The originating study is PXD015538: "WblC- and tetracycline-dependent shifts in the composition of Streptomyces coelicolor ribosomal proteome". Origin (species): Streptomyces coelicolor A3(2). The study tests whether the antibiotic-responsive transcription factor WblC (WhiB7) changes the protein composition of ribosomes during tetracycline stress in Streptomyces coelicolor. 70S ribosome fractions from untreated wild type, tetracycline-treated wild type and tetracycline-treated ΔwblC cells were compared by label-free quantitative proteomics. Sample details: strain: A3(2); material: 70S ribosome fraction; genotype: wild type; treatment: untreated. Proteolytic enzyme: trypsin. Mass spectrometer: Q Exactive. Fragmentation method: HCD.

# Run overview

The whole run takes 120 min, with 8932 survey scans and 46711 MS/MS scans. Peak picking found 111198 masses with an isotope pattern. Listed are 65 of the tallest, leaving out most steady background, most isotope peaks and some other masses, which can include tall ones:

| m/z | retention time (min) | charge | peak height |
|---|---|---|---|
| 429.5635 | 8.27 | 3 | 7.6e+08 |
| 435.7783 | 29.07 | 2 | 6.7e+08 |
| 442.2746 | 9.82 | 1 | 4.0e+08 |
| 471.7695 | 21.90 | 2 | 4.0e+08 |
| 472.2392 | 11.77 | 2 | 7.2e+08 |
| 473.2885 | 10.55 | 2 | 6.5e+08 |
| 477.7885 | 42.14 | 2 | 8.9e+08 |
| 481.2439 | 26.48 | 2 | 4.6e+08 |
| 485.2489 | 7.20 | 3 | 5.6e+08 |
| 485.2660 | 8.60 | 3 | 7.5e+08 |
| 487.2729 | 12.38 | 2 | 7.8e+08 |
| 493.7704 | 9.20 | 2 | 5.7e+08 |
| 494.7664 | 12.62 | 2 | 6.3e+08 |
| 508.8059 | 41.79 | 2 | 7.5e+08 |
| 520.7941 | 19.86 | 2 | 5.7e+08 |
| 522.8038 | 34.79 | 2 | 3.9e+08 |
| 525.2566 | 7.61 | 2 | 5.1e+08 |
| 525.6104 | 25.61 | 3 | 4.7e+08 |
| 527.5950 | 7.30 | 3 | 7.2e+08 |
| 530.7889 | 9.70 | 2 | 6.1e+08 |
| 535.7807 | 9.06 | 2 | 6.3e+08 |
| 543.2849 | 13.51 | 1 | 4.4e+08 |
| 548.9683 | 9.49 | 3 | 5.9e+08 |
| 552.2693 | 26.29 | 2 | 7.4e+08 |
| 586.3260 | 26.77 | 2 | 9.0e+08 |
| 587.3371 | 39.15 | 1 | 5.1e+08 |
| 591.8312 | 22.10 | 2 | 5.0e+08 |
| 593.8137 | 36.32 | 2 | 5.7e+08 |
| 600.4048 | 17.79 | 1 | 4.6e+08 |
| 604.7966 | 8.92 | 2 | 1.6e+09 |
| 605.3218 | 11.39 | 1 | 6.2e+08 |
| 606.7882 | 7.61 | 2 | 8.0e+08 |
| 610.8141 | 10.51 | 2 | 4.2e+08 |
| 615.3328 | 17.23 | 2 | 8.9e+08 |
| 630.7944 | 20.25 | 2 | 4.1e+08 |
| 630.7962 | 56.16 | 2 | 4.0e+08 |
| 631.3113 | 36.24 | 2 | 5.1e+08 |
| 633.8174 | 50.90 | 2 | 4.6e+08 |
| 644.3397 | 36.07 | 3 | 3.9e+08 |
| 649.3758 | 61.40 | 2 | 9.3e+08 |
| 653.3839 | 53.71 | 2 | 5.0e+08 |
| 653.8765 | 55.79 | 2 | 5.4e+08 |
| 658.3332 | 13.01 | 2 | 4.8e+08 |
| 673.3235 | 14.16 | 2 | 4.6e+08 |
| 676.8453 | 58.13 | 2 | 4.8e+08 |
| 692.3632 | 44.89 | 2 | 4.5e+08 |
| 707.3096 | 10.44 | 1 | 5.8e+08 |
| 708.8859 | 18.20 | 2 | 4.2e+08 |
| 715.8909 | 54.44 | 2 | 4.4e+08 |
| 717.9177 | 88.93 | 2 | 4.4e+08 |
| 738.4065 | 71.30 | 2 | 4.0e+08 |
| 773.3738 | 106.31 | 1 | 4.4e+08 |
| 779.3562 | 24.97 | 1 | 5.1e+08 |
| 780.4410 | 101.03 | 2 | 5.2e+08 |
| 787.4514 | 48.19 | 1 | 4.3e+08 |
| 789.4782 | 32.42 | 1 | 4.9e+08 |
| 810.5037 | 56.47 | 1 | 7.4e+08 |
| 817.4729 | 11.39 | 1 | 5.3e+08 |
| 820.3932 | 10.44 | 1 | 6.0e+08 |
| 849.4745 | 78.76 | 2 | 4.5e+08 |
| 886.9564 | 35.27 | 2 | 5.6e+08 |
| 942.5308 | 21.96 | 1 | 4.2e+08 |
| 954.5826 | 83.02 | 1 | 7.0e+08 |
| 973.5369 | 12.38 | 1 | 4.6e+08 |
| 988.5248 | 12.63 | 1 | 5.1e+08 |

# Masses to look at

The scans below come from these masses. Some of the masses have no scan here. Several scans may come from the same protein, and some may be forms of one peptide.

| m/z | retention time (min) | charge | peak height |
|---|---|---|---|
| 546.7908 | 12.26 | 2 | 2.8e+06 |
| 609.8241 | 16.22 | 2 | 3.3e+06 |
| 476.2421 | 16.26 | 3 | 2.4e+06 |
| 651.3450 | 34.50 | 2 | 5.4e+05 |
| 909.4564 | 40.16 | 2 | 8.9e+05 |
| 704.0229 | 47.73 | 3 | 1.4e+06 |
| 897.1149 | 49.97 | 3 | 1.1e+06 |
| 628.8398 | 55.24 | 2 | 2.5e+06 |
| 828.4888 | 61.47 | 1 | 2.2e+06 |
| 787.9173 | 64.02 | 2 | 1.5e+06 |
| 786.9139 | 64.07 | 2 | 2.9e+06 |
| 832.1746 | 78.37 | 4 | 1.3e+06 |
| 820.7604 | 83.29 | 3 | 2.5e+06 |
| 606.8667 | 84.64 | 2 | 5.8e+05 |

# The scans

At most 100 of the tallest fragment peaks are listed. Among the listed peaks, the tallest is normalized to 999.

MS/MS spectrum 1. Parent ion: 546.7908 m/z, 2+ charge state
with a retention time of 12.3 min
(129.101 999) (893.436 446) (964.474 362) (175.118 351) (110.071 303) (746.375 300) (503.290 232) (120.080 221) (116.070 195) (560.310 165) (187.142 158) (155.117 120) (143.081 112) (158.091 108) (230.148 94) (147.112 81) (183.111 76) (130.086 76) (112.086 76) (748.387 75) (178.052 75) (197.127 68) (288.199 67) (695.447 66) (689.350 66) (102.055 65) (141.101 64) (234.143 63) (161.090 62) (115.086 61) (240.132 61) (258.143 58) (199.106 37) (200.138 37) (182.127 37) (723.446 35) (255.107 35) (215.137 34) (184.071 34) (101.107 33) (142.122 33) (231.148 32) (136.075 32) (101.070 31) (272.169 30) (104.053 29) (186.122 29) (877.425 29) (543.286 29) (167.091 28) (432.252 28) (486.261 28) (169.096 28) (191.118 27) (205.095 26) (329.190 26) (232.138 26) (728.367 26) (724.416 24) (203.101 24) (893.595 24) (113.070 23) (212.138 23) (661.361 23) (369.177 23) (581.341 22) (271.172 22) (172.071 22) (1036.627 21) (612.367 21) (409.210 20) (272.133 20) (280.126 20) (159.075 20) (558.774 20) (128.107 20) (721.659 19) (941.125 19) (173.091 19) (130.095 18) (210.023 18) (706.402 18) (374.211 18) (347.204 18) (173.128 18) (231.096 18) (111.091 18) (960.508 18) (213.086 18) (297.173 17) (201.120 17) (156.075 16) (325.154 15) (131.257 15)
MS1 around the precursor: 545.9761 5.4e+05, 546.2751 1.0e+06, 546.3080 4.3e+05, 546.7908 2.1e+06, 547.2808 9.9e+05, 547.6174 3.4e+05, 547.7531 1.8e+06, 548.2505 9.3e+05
Ions assigned: 175.118 is y_1 +R | 288.199 is y_2 +I | 503.290 is y_4 +NT | 560.310 is y_5 +G | 689.350 is y_6 +E | 746.375 is y_7 +G | 893.436 is y_8 +F | 964.474 is y_9 +A | 200.138 is b_2 +KA | 347.204 is b_3 +F | 158.091 is y_1-NH3 | 271.172 is y_2-NH3 | 486.261 is y_4-NH3 | 543.286 is y_5-NH3 | 728.367 is y_7-H2O | 182.127 is b_2-H2O | 183.111 is b_2-NH3 | 329.190 is b_3-H2O | 101.107 is a_1 | 102.055 is immonium E | 112.086 is immonium R-NH3 | 120.080 is immonium F
Matches:
#1 KAFGEGNTIR [99%]
Protein: Glycine betaine transport system permease protein (opuABC, Q9RJ81)

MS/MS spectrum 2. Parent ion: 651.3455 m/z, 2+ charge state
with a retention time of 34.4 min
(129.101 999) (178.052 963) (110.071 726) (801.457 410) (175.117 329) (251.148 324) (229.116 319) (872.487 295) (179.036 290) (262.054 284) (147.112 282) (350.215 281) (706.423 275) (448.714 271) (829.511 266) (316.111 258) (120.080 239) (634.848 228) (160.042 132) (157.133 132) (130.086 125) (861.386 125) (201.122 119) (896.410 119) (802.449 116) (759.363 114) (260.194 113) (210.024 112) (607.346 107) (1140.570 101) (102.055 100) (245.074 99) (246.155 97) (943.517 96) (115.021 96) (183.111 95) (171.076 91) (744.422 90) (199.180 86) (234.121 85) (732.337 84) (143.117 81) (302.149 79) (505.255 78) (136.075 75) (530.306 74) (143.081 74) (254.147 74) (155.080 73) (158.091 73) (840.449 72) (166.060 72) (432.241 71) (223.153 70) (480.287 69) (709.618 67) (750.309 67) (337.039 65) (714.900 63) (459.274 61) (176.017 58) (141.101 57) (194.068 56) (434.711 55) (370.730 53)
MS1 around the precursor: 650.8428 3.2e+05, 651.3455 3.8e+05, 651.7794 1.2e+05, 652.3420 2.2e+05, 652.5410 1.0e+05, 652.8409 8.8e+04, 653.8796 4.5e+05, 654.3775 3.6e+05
Ions assigned: 175.117 is y_1 +R | 246.155 is y_2 +A | 459.274 is y_5 +AAA | 530.306 is y_6 +A | 744.422 is y_8 +TL | 801.457 is y_9 +G | 872.487 is y_10 +A | 943.517 is y_11 +A | 229.116 is b_2 +LD | 158.091 is y_1-NH3 | 201.122 is a_2 | 102.055 is immonium E
Matches:
#1 LDEAAGTLAAAAAR selected as M+1 [99%]
Protein: Rhodanese domain-containing protein (SCO0621, Q9RD61)

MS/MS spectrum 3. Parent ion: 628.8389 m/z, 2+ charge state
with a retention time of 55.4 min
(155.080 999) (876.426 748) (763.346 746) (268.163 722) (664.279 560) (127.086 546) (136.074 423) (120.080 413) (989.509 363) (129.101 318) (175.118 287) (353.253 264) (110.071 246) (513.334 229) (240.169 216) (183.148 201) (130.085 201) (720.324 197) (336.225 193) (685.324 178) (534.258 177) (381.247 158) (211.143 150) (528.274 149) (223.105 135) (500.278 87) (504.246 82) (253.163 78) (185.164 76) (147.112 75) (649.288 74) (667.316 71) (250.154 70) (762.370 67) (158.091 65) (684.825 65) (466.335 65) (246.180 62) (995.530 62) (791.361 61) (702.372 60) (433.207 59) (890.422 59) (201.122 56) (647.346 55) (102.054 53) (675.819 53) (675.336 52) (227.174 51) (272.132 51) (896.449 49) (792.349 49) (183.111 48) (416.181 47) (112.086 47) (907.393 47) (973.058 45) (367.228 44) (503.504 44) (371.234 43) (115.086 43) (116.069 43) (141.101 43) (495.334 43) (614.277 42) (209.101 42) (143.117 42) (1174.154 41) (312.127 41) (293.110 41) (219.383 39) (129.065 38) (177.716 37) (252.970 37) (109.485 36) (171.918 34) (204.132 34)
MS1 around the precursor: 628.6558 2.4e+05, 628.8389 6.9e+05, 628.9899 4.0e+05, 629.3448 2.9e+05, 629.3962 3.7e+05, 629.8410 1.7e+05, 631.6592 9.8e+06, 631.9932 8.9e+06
Ions assigned: 175.118 is y_1 +R | 504.246 is y_5 | 664.279 is y_6 +C(+57.02) | 763.346 is y_7 +V | 876.426 is y_8 +L | 989.509 is y_9 +L | 155.080 is b_2 +GP | 268.163 is b_3 +L | 381.247 is b_4 +L | 158.091 is y_1-NH3 | 272.132 is y_2-NH3 | 416.181 is y_4-NH3 | 250.154 is b_3-H2O | 127.086 is a_2 | 240.169 is a_3 | 353.253 is a_4 | 183.148 is PL-CO internal | 211.143 is PL internal | 227.174 is LL internal | 112.086 is immonium R-NH3
Matches:
#1 GPLLLVC(+57.02)ASGNR [99%]
Protein: Rhodanese domain-containing protein (SCO0621, Q9RD61)

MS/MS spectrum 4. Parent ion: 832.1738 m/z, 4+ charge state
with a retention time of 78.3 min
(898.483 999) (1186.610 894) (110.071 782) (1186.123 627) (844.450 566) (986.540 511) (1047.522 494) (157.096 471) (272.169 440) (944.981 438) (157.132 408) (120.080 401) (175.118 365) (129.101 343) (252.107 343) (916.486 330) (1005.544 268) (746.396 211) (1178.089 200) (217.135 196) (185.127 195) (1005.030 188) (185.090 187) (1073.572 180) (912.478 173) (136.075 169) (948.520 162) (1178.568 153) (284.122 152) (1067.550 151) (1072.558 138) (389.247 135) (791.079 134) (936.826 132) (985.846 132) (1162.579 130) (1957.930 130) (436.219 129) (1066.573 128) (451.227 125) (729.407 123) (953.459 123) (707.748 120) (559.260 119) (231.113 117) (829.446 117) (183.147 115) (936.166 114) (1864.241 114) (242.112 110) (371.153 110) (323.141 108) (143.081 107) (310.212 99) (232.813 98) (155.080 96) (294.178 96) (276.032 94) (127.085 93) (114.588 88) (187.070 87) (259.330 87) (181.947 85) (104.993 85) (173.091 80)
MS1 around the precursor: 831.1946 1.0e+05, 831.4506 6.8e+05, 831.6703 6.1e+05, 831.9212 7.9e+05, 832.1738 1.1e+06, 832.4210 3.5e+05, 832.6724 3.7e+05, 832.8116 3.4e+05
Ions assigned: 175.118 is y_1 +R | 1072.558 is y_12 | 898.483 is y_18++ | 1005.030 is y_20++ +NV | 1073.572 is y_21++ +H | 1186.123 is y_24++ +PGA | 791.079 is y_24+++ | 912.478 is y_28+++ | 936.166 is y_29+++ +A | 185.090 is b_2 +SP | 242.112 is b_3 +G | 371.153 is b_4 +E | 953.459 is b_10 | 1178.568 is b_13 +PGA | 157.096 is a_2 | 252.107 is GGH internal | 284.122 is PGE internal | 310.212 is VPL internal | 110.071 is immonium H | 120.080 is immonium F
Matches:
#1 SPGEFAGGHLPGAHNVPLERLDEAAGTLAAAAAR selected as M+2 [90%]
Protein: Rhodanese domain-containing protein (SCO0621, Q9RD61)

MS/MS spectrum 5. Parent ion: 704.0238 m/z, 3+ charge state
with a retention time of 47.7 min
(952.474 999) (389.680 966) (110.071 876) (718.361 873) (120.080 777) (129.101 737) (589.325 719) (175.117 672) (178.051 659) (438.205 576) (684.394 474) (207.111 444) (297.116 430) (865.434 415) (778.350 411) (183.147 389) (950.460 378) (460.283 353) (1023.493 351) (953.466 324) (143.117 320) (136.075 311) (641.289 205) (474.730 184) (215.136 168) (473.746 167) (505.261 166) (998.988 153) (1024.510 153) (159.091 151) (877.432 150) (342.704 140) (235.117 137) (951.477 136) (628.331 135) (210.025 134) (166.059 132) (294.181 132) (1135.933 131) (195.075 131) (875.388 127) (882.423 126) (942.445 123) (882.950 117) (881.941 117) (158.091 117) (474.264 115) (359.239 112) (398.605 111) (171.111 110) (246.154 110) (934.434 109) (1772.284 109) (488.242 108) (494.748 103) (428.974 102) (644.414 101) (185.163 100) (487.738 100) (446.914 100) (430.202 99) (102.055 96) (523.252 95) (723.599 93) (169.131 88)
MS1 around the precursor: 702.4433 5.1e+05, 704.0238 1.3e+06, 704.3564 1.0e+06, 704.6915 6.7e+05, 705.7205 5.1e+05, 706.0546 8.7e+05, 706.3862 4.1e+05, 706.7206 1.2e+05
Ions assigned: 175.117 is y_1 +R | 246.154 is y_2 +A | 359.239 is y_3 +L | 460.283 is y_4 +T | 589.325 is y_5 +E | 718.361 is y_6 +E | 865.434 is y_7 +F | 952.474 is y_8 +S | 1023.493 is y_9 +A | 881.941 is y_16++ | 950.460 is y_17++ +H | 998.988 is y_18++ +P | 494.748 is b_9++ | 158.091 is y_1-NH3 | 183.147 is a_2 | 143.117 is VA-CO internal | 171.111 is VA internal | 215.136 is TL internal | 235.117 is PH internal | 505.261 is PHNR internal | 102.055 is immonium E | 110.071 is immonium H | 120.080 is immonium F
Matches:
#1 LPHNRPTGDVASFEETLAR [99%]
Protein: Rhodanese domain-containing protein (SCO0621, Q9RD61)

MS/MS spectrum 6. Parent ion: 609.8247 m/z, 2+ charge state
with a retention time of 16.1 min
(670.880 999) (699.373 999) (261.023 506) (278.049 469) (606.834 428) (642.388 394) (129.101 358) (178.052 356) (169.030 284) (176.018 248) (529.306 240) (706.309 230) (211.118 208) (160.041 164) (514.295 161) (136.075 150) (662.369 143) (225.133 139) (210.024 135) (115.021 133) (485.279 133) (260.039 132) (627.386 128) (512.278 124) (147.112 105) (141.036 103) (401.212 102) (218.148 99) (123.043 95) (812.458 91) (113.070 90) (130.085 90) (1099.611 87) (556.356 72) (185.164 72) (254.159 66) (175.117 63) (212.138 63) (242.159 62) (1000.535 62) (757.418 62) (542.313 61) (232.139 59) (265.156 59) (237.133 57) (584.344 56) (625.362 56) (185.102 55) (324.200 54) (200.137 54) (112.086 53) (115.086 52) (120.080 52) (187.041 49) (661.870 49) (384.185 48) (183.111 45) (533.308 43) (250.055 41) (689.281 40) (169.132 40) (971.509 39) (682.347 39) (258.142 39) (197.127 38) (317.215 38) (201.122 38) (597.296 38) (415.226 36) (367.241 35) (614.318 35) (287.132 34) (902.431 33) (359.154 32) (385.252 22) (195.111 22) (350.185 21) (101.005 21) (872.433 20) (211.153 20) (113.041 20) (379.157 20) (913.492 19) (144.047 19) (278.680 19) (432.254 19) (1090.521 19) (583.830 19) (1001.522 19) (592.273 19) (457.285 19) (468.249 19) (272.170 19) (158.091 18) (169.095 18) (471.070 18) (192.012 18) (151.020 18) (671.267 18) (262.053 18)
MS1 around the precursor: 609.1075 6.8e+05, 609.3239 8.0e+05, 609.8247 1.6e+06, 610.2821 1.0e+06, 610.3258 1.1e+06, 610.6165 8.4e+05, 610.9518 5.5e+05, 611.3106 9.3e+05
Ions assigned: 147.112 is y_1 +K | 218.148 is y_2 +A | 317.215 is y_3 +V | 627.386 is y_6 +NPV | 592.273 is b_6 | 706.309 is b_7 +N | 902.431 is b_9 +PV | 129.101 is y_1-H2O | 130.085 is y_1-NH3 | 200.137 is y_2-H2O | 201.122 is y_2-NH3 | 169.095 is b_2-NH3 | 689.281 is b_7-NH3 | 120.080 is immonium F
Matches:
#1 KGFSGDNPVVAK [90%]
Protein: Glycine betaine transport system permease protein (opuABC, Q9RJ81)

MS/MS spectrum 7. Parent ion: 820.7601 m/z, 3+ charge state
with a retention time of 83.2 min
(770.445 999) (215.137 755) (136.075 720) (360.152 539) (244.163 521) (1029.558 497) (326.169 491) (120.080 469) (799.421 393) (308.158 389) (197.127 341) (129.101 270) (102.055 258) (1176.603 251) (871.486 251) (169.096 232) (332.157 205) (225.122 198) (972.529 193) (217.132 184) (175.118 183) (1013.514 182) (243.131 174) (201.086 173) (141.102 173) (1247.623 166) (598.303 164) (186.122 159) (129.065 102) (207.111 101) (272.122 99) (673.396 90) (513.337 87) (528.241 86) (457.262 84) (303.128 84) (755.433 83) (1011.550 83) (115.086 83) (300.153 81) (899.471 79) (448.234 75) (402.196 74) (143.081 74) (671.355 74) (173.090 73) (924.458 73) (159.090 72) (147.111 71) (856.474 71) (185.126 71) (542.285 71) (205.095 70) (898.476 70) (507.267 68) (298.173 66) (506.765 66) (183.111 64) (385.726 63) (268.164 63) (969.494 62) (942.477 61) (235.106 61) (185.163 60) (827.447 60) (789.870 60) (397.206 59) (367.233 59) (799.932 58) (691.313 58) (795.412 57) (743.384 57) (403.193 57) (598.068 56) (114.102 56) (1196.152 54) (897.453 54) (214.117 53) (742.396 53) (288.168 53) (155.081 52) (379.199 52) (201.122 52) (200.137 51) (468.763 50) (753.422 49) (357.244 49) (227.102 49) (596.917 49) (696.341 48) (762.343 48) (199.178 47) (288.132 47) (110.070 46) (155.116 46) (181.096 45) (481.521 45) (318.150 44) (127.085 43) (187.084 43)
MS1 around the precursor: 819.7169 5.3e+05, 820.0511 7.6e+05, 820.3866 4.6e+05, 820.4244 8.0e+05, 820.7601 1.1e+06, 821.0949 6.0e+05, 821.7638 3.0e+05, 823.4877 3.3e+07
Ions assigned: 175.118 is y_1 +R | 673.396 is y_6 | 770.445 is y_7 +P | 385.726 is y_7++ | 871.486 is y_8 +T | 972.529 is y_9 +T | 1029.558 is y_10 +G | 506.765 is b_9++ | 542.285 is b_10++ +A | 753.422 is y_7-NH3 | 1011.550 is y_10-H2O | 795.412 is b_7-NH3 | 924.458 is b_8-NH3 | 200.137 is a_2 | 272.122 is EAA internal | 300.153 is VEA internal | 102.055 is immonium E | 120.080 is immonium F | 507.267 is b_9++ isotope
Matches:
#1 QVDKELVEAAEAFGTTPGNTLLR selected as M+1 [85%]
Protein: Glycine betaine transport system permease protein (opuABC, Q9RJ81)

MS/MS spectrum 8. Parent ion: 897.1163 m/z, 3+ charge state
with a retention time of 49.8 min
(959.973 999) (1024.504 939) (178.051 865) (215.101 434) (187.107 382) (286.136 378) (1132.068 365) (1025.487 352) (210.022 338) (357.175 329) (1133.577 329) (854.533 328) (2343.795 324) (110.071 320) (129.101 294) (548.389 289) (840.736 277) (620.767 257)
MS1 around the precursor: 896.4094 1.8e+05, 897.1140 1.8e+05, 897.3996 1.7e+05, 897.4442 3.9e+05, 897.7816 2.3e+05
Ions assigned: 959.973 is y_20++ | 1024.504 is y_21++ +E | 215.101 is b_2 +DV | 286.136 is b_3 +A | 357.175 is b_4 +A | 187.107 is a_2 | 110.071 is immonium H
Matches:
#1 DVAAATLEGGTSAWAAAGHPVERPAGAR [60%]
Protein: Rhodanese domain-containing protein (SCO0621, Q9RD61), if the peptide is right

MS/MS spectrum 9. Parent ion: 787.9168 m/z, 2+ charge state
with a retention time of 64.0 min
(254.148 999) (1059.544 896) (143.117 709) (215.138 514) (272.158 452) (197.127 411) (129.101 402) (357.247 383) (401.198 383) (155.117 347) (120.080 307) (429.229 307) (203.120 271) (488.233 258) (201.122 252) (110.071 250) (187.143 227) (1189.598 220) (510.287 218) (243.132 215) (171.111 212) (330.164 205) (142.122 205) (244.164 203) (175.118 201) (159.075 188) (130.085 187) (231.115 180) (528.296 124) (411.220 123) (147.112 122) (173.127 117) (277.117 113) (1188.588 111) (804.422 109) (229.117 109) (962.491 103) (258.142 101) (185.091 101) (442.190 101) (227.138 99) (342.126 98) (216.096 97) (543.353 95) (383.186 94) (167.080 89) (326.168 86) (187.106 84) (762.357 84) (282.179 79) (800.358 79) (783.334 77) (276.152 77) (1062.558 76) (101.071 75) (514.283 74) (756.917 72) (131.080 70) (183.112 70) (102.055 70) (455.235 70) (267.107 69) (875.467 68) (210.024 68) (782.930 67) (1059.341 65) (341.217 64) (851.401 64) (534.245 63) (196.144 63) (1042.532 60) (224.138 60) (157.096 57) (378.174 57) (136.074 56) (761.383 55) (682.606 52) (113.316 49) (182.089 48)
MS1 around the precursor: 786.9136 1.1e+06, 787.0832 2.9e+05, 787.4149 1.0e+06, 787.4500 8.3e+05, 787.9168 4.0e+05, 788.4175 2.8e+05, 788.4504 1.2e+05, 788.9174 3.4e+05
Ions assigned: 147.112 is y_1 +K | 804.422 is y_7 | 875.467 is y_8 +A | 962.491 is y_9 +S | 1059.544 is y_10 +P | 1188.588 is y_11 +E | 215.138 is b_2 +IT | 272.158 is b_3 +G | 514.283 is b_5 +IE | 129.101 is y_1-H2O | 130.085 is y_1-NH3 | 429.229 is y_8-H2O++ | 197.127 is b_2-H2O | 254.148 is b_3-H2O | 187.143 is a_2 | 244.164 is a_3 | 216.096 is SAG internal | 341.217 is NLL internal | 401.198 is TGIE internal | 442.190 is PSAGE internal | 102.055 is immonium E | 1189.598 is y_11 isotope
Matches:
#1 ITGIEPSAGEMNLLK selected as M+2 [99%]
Protein: Glycine betaine transport system permease protein (opuABC, Q9RJ81)

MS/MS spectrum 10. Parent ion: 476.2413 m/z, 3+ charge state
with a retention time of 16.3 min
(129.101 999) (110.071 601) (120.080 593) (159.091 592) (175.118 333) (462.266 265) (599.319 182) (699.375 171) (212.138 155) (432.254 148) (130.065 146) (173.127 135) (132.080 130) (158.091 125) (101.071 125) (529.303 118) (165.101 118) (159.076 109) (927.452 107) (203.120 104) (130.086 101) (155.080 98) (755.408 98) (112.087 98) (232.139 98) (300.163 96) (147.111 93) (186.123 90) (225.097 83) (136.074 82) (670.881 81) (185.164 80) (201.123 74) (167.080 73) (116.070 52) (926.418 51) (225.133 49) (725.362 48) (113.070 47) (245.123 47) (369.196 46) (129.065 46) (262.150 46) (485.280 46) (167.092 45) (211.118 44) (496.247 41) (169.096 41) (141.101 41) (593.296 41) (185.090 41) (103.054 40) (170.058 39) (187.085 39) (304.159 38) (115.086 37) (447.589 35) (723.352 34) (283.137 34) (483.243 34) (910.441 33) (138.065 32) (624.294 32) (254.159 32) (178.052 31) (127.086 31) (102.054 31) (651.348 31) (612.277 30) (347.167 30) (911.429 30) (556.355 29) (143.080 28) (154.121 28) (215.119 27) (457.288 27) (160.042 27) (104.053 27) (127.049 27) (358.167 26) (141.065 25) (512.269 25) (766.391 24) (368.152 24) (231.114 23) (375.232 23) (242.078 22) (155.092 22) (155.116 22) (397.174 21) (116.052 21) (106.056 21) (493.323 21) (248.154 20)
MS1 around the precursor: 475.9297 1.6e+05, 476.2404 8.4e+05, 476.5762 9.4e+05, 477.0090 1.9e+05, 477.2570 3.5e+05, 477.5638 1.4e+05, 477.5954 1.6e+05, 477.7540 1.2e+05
Ions assigned: 175.118 is y_1 +R | 262.150 is y_2 +S | 375.232 is y_3 +L | 462.266 is y_4 +S | 599.319 is y_5 +H | 300.163 is y_5++ | 755.408 is y_7 +GV | 927.452 is y_9 +GD | 129.065 is b_2 +GA | 158.091 is y_1-NH3 | 245.123 is y_2-NH3 | 910.441 is y_9-NH3 | 483.243 is b_5-NH3 | 101.071 is a_2 | 358.167 is GKGD internal | 110.071 is immonium H | 112.087 is immonium R-NH3 | 159.091 is immonium W
Matches:
#1 GAWGKGDGVHSLSR [99%]
Protein: Glycine betaine transport system permease protein (opuABC, Q9RJ81)

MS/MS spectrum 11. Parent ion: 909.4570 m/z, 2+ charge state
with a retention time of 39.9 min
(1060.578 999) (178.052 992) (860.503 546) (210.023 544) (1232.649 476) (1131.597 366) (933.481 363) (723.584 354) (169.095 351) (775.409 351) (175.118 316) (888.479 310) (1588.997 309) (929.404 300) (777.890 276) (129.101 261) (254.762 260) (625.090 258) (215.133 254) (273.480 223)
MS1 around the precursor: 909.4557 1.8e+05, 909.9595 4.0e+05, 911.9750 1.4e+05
Ions assigned: 175.118 is y_1 +R | 775.409 is y_8 | 888.479 is y_9 +L | 1060.578 is y_11 +TA | 1131.597 is y_12 +A | 1232.649 is y_13 +T
Matches:
#1 MNTPAATATALTTGQAAAR [90%]
Protein: Rhodanese domain-containing protein (SCO0621, Q9RD61)

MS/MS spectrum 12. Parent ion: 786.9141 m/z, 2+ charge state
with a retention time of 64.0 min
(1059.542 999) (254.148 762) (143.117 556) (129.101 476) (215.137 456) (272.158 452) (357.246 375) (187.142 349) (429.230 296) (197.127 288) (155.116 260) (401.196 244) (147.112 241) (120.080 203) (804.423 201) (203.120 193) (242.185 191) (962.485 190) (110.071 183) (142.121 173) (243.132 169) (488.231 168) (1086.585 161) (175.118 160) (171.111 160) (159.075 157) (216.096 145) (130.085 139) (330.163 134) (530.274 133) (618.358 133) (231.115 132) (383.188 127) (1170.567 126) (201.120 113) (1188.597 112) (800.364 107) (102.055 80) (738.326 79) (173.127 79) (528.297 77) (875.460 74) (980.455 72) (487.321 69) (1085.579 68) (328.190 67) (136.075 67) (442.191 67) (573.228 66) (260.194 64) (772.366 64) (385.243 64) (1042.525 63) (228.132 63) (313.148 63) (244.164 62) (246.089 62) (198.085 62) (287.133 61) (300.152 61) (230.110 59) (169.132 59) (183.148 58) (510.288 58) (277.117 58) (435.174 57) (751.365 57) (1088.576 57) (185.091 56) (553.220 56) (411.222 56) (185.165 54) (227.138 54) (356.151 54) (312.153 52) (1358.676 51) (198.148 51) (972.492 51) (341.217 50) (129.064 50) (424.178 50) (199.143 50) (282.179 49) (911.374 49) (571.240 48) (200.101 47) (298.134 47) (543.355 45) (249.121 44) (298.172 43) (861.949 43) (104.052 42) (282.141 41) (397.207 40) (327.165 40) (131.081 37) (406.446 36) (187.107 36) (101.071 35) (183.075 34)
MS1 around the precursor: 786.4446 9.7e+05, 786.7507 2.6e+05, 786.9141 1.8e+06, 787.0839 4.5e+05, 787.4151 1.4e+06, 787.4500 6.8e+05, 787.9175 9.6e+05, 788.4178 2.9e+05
Ions assigned: 147.112 is y_1 +K | 260.194 is y_2 +L | 487.321 is y_4 +NL | 618.358 is y_5 +M | 804.423 is y_7 +GE | 875.460 is y_8 +A | 962.485 is y_9 +S | 1059.542 is y_10 +P | 530.274 is y_10++ | 1188.597 is y_11 +E | 1358.676 is y_13 +GI | 215.137 is b_2 +IT | 272.158 is b_3 +G | 385.243 is b_4 +I | 129.101 is y_1-H2O | 130.085 is y_1-NH3 | 242.185 is y_2-H2O | 429.230 is y_8-H2O++ | 1042.525 is y_10-NH3 | 1170.567 is y_11-H2O | 197.127 is b_2-H2O | 254.148 is b_3-H2O | 187.142 is a_2 | 244.164 is a_3 | 357.246 is a_4 | 101.071 is AG-CO internal | 129.064 is AG internal | 131.081 is TG-CO internal | 143.117 is GI-CO internal | 159.075 is TG internal | 171.111 is GI internal | 185.091 is PS internal | 198.085 is SAG-H2O internal | 216.096 is SAG internal | 228.132 is NL internal | 243.132 is IE internal | 246.089 is MN internal | 282.141 is GIE-H2O internal | 300.152 is GIE internal | 313.148 is PSAG internal | 341.217 is NLL internal | 397.207 is GIEP internal | 442.191 is PSAGE internal | 573.228 is PSAGEM internal | 102.055 is immonium E | 104.052 is immonium M
Matches:
#1 ITGIEPSAGEMNLLK [99%]
Protein: Glycine betaine transport system permease protein (opuABC, Q9RJ81)

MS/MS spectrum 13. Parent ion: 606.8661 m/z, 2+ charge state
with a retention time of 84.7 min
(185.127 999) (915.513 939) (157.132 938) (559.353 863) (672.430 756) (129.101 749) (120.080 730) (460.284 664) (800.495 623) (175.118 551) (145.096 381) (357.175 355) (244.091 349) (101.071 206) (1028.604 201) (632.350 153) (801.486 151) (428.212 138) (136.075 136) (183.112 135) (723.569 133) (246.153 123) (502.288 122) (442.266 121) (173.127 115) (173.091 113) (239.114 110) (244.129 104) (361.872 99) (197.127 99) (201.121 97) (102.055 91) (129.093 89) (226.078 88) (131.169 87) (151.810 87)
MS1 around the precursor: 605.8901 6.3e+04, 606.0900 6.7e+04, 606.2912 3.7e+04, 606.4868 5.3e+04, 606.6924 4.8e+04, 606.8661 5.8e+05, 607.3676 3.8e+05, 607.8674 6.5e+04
Ions assigned: 175.118 is y_1 +R | 246.153 is y_2 +A | 460.284 is y_4 +TL | 559.353 is y_5 +V | 672.430 is y_6 +L | 800.495 is y_7 +Q | 915.513 is y_8 +D | 1028.604 is y_9 +L | 185.127 is b_2 +LA | 442.266 is y_4-H2O | 157.132 is a_2 | 173.127 is VT-CO internal | 183.112 is VT-H2O internal | 201.121 is VT internal | 244.091 is DQ internal | 357.175 is LDQ internal | 428.212 is ALDQ internal | 101.071 is immonium Q
Matches:
#1 LALDQLVTLAR [99%]
Protein: Transcriptional regulator (SCO0376, Q9RJL2)

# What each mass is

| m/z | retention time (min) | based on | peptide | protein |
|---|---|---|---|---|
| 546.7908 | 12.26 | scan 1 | KAFGEGNTIR | opuABC |
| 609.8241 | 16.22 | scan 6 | KGFSGDNPVVAK | opuABC |
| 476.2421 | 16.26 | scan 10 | GAWGKGDGVHSLSR | opuABC |
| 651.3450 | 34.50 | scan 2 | LDEAAGTLAAAAAR selected as M+1 | Rhodanese domain-containing protein (Q9RD61) |
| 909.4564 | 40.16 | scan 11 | MNTPAATATALTTGQAAAR | Rhodanese domain-containing protein (Q9RD61) |
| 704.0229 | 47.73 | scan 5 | LPHNRPTGDVASFEETLAR | Rhodanese domain-containing protein (Q9RD61) |
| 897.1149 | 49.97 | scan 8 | DVAAATLEGGTSAWAAAGHPVERPAGAR (uncertain) | Rhodanese domain-containing protein (Q9RD61), if the peptide is right |
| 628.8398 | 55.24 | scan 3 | GPLLLVC(+57.02)ASGNR | Rhodanese domain-containing protein (Q9RD61) |
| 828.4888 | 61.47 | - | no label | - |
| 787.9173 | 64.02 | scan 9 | ITGIEPSAGEMNLLK selected as M+2 | opuABC |
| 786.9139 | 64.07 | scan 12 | ITGIEPSAGEMNLLK | opuABC |
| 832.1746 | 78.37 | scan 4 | SPGEFAGGHLPGAHNVPLERLDEAAGTLAAAAAR selected as M+2 | Rhodanese domain-containing protein (Q9RD61) |
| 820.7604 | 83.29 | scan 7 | QVDKELVEAAEAFGTTPGNTLLR selected as M+1 | opuABC |
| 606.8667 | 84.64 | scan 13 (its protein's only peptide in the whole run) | LALDQLVTLAR | Transcriptional regulator (Q9RJL2) (rests on one peptide) |

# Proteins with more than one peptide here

- Scans 1, 6, 7, 9, 10 and 12: 5 peptides of Glycine betaine transport system permease protein (opuABC, Q9RJ81). These scans cover residues 174-196, 450-464, 525-550 and 798-807 of its 871 residues.
- Scans 2, 3, 4, 5 and 11: 5 peptides of Rhodanese domain-containing protein (SCO0621, Q9RD61). These scans cover residues 1-19, 30-75 and 173-191 of its 194 residues. Scan 8 may belong here too.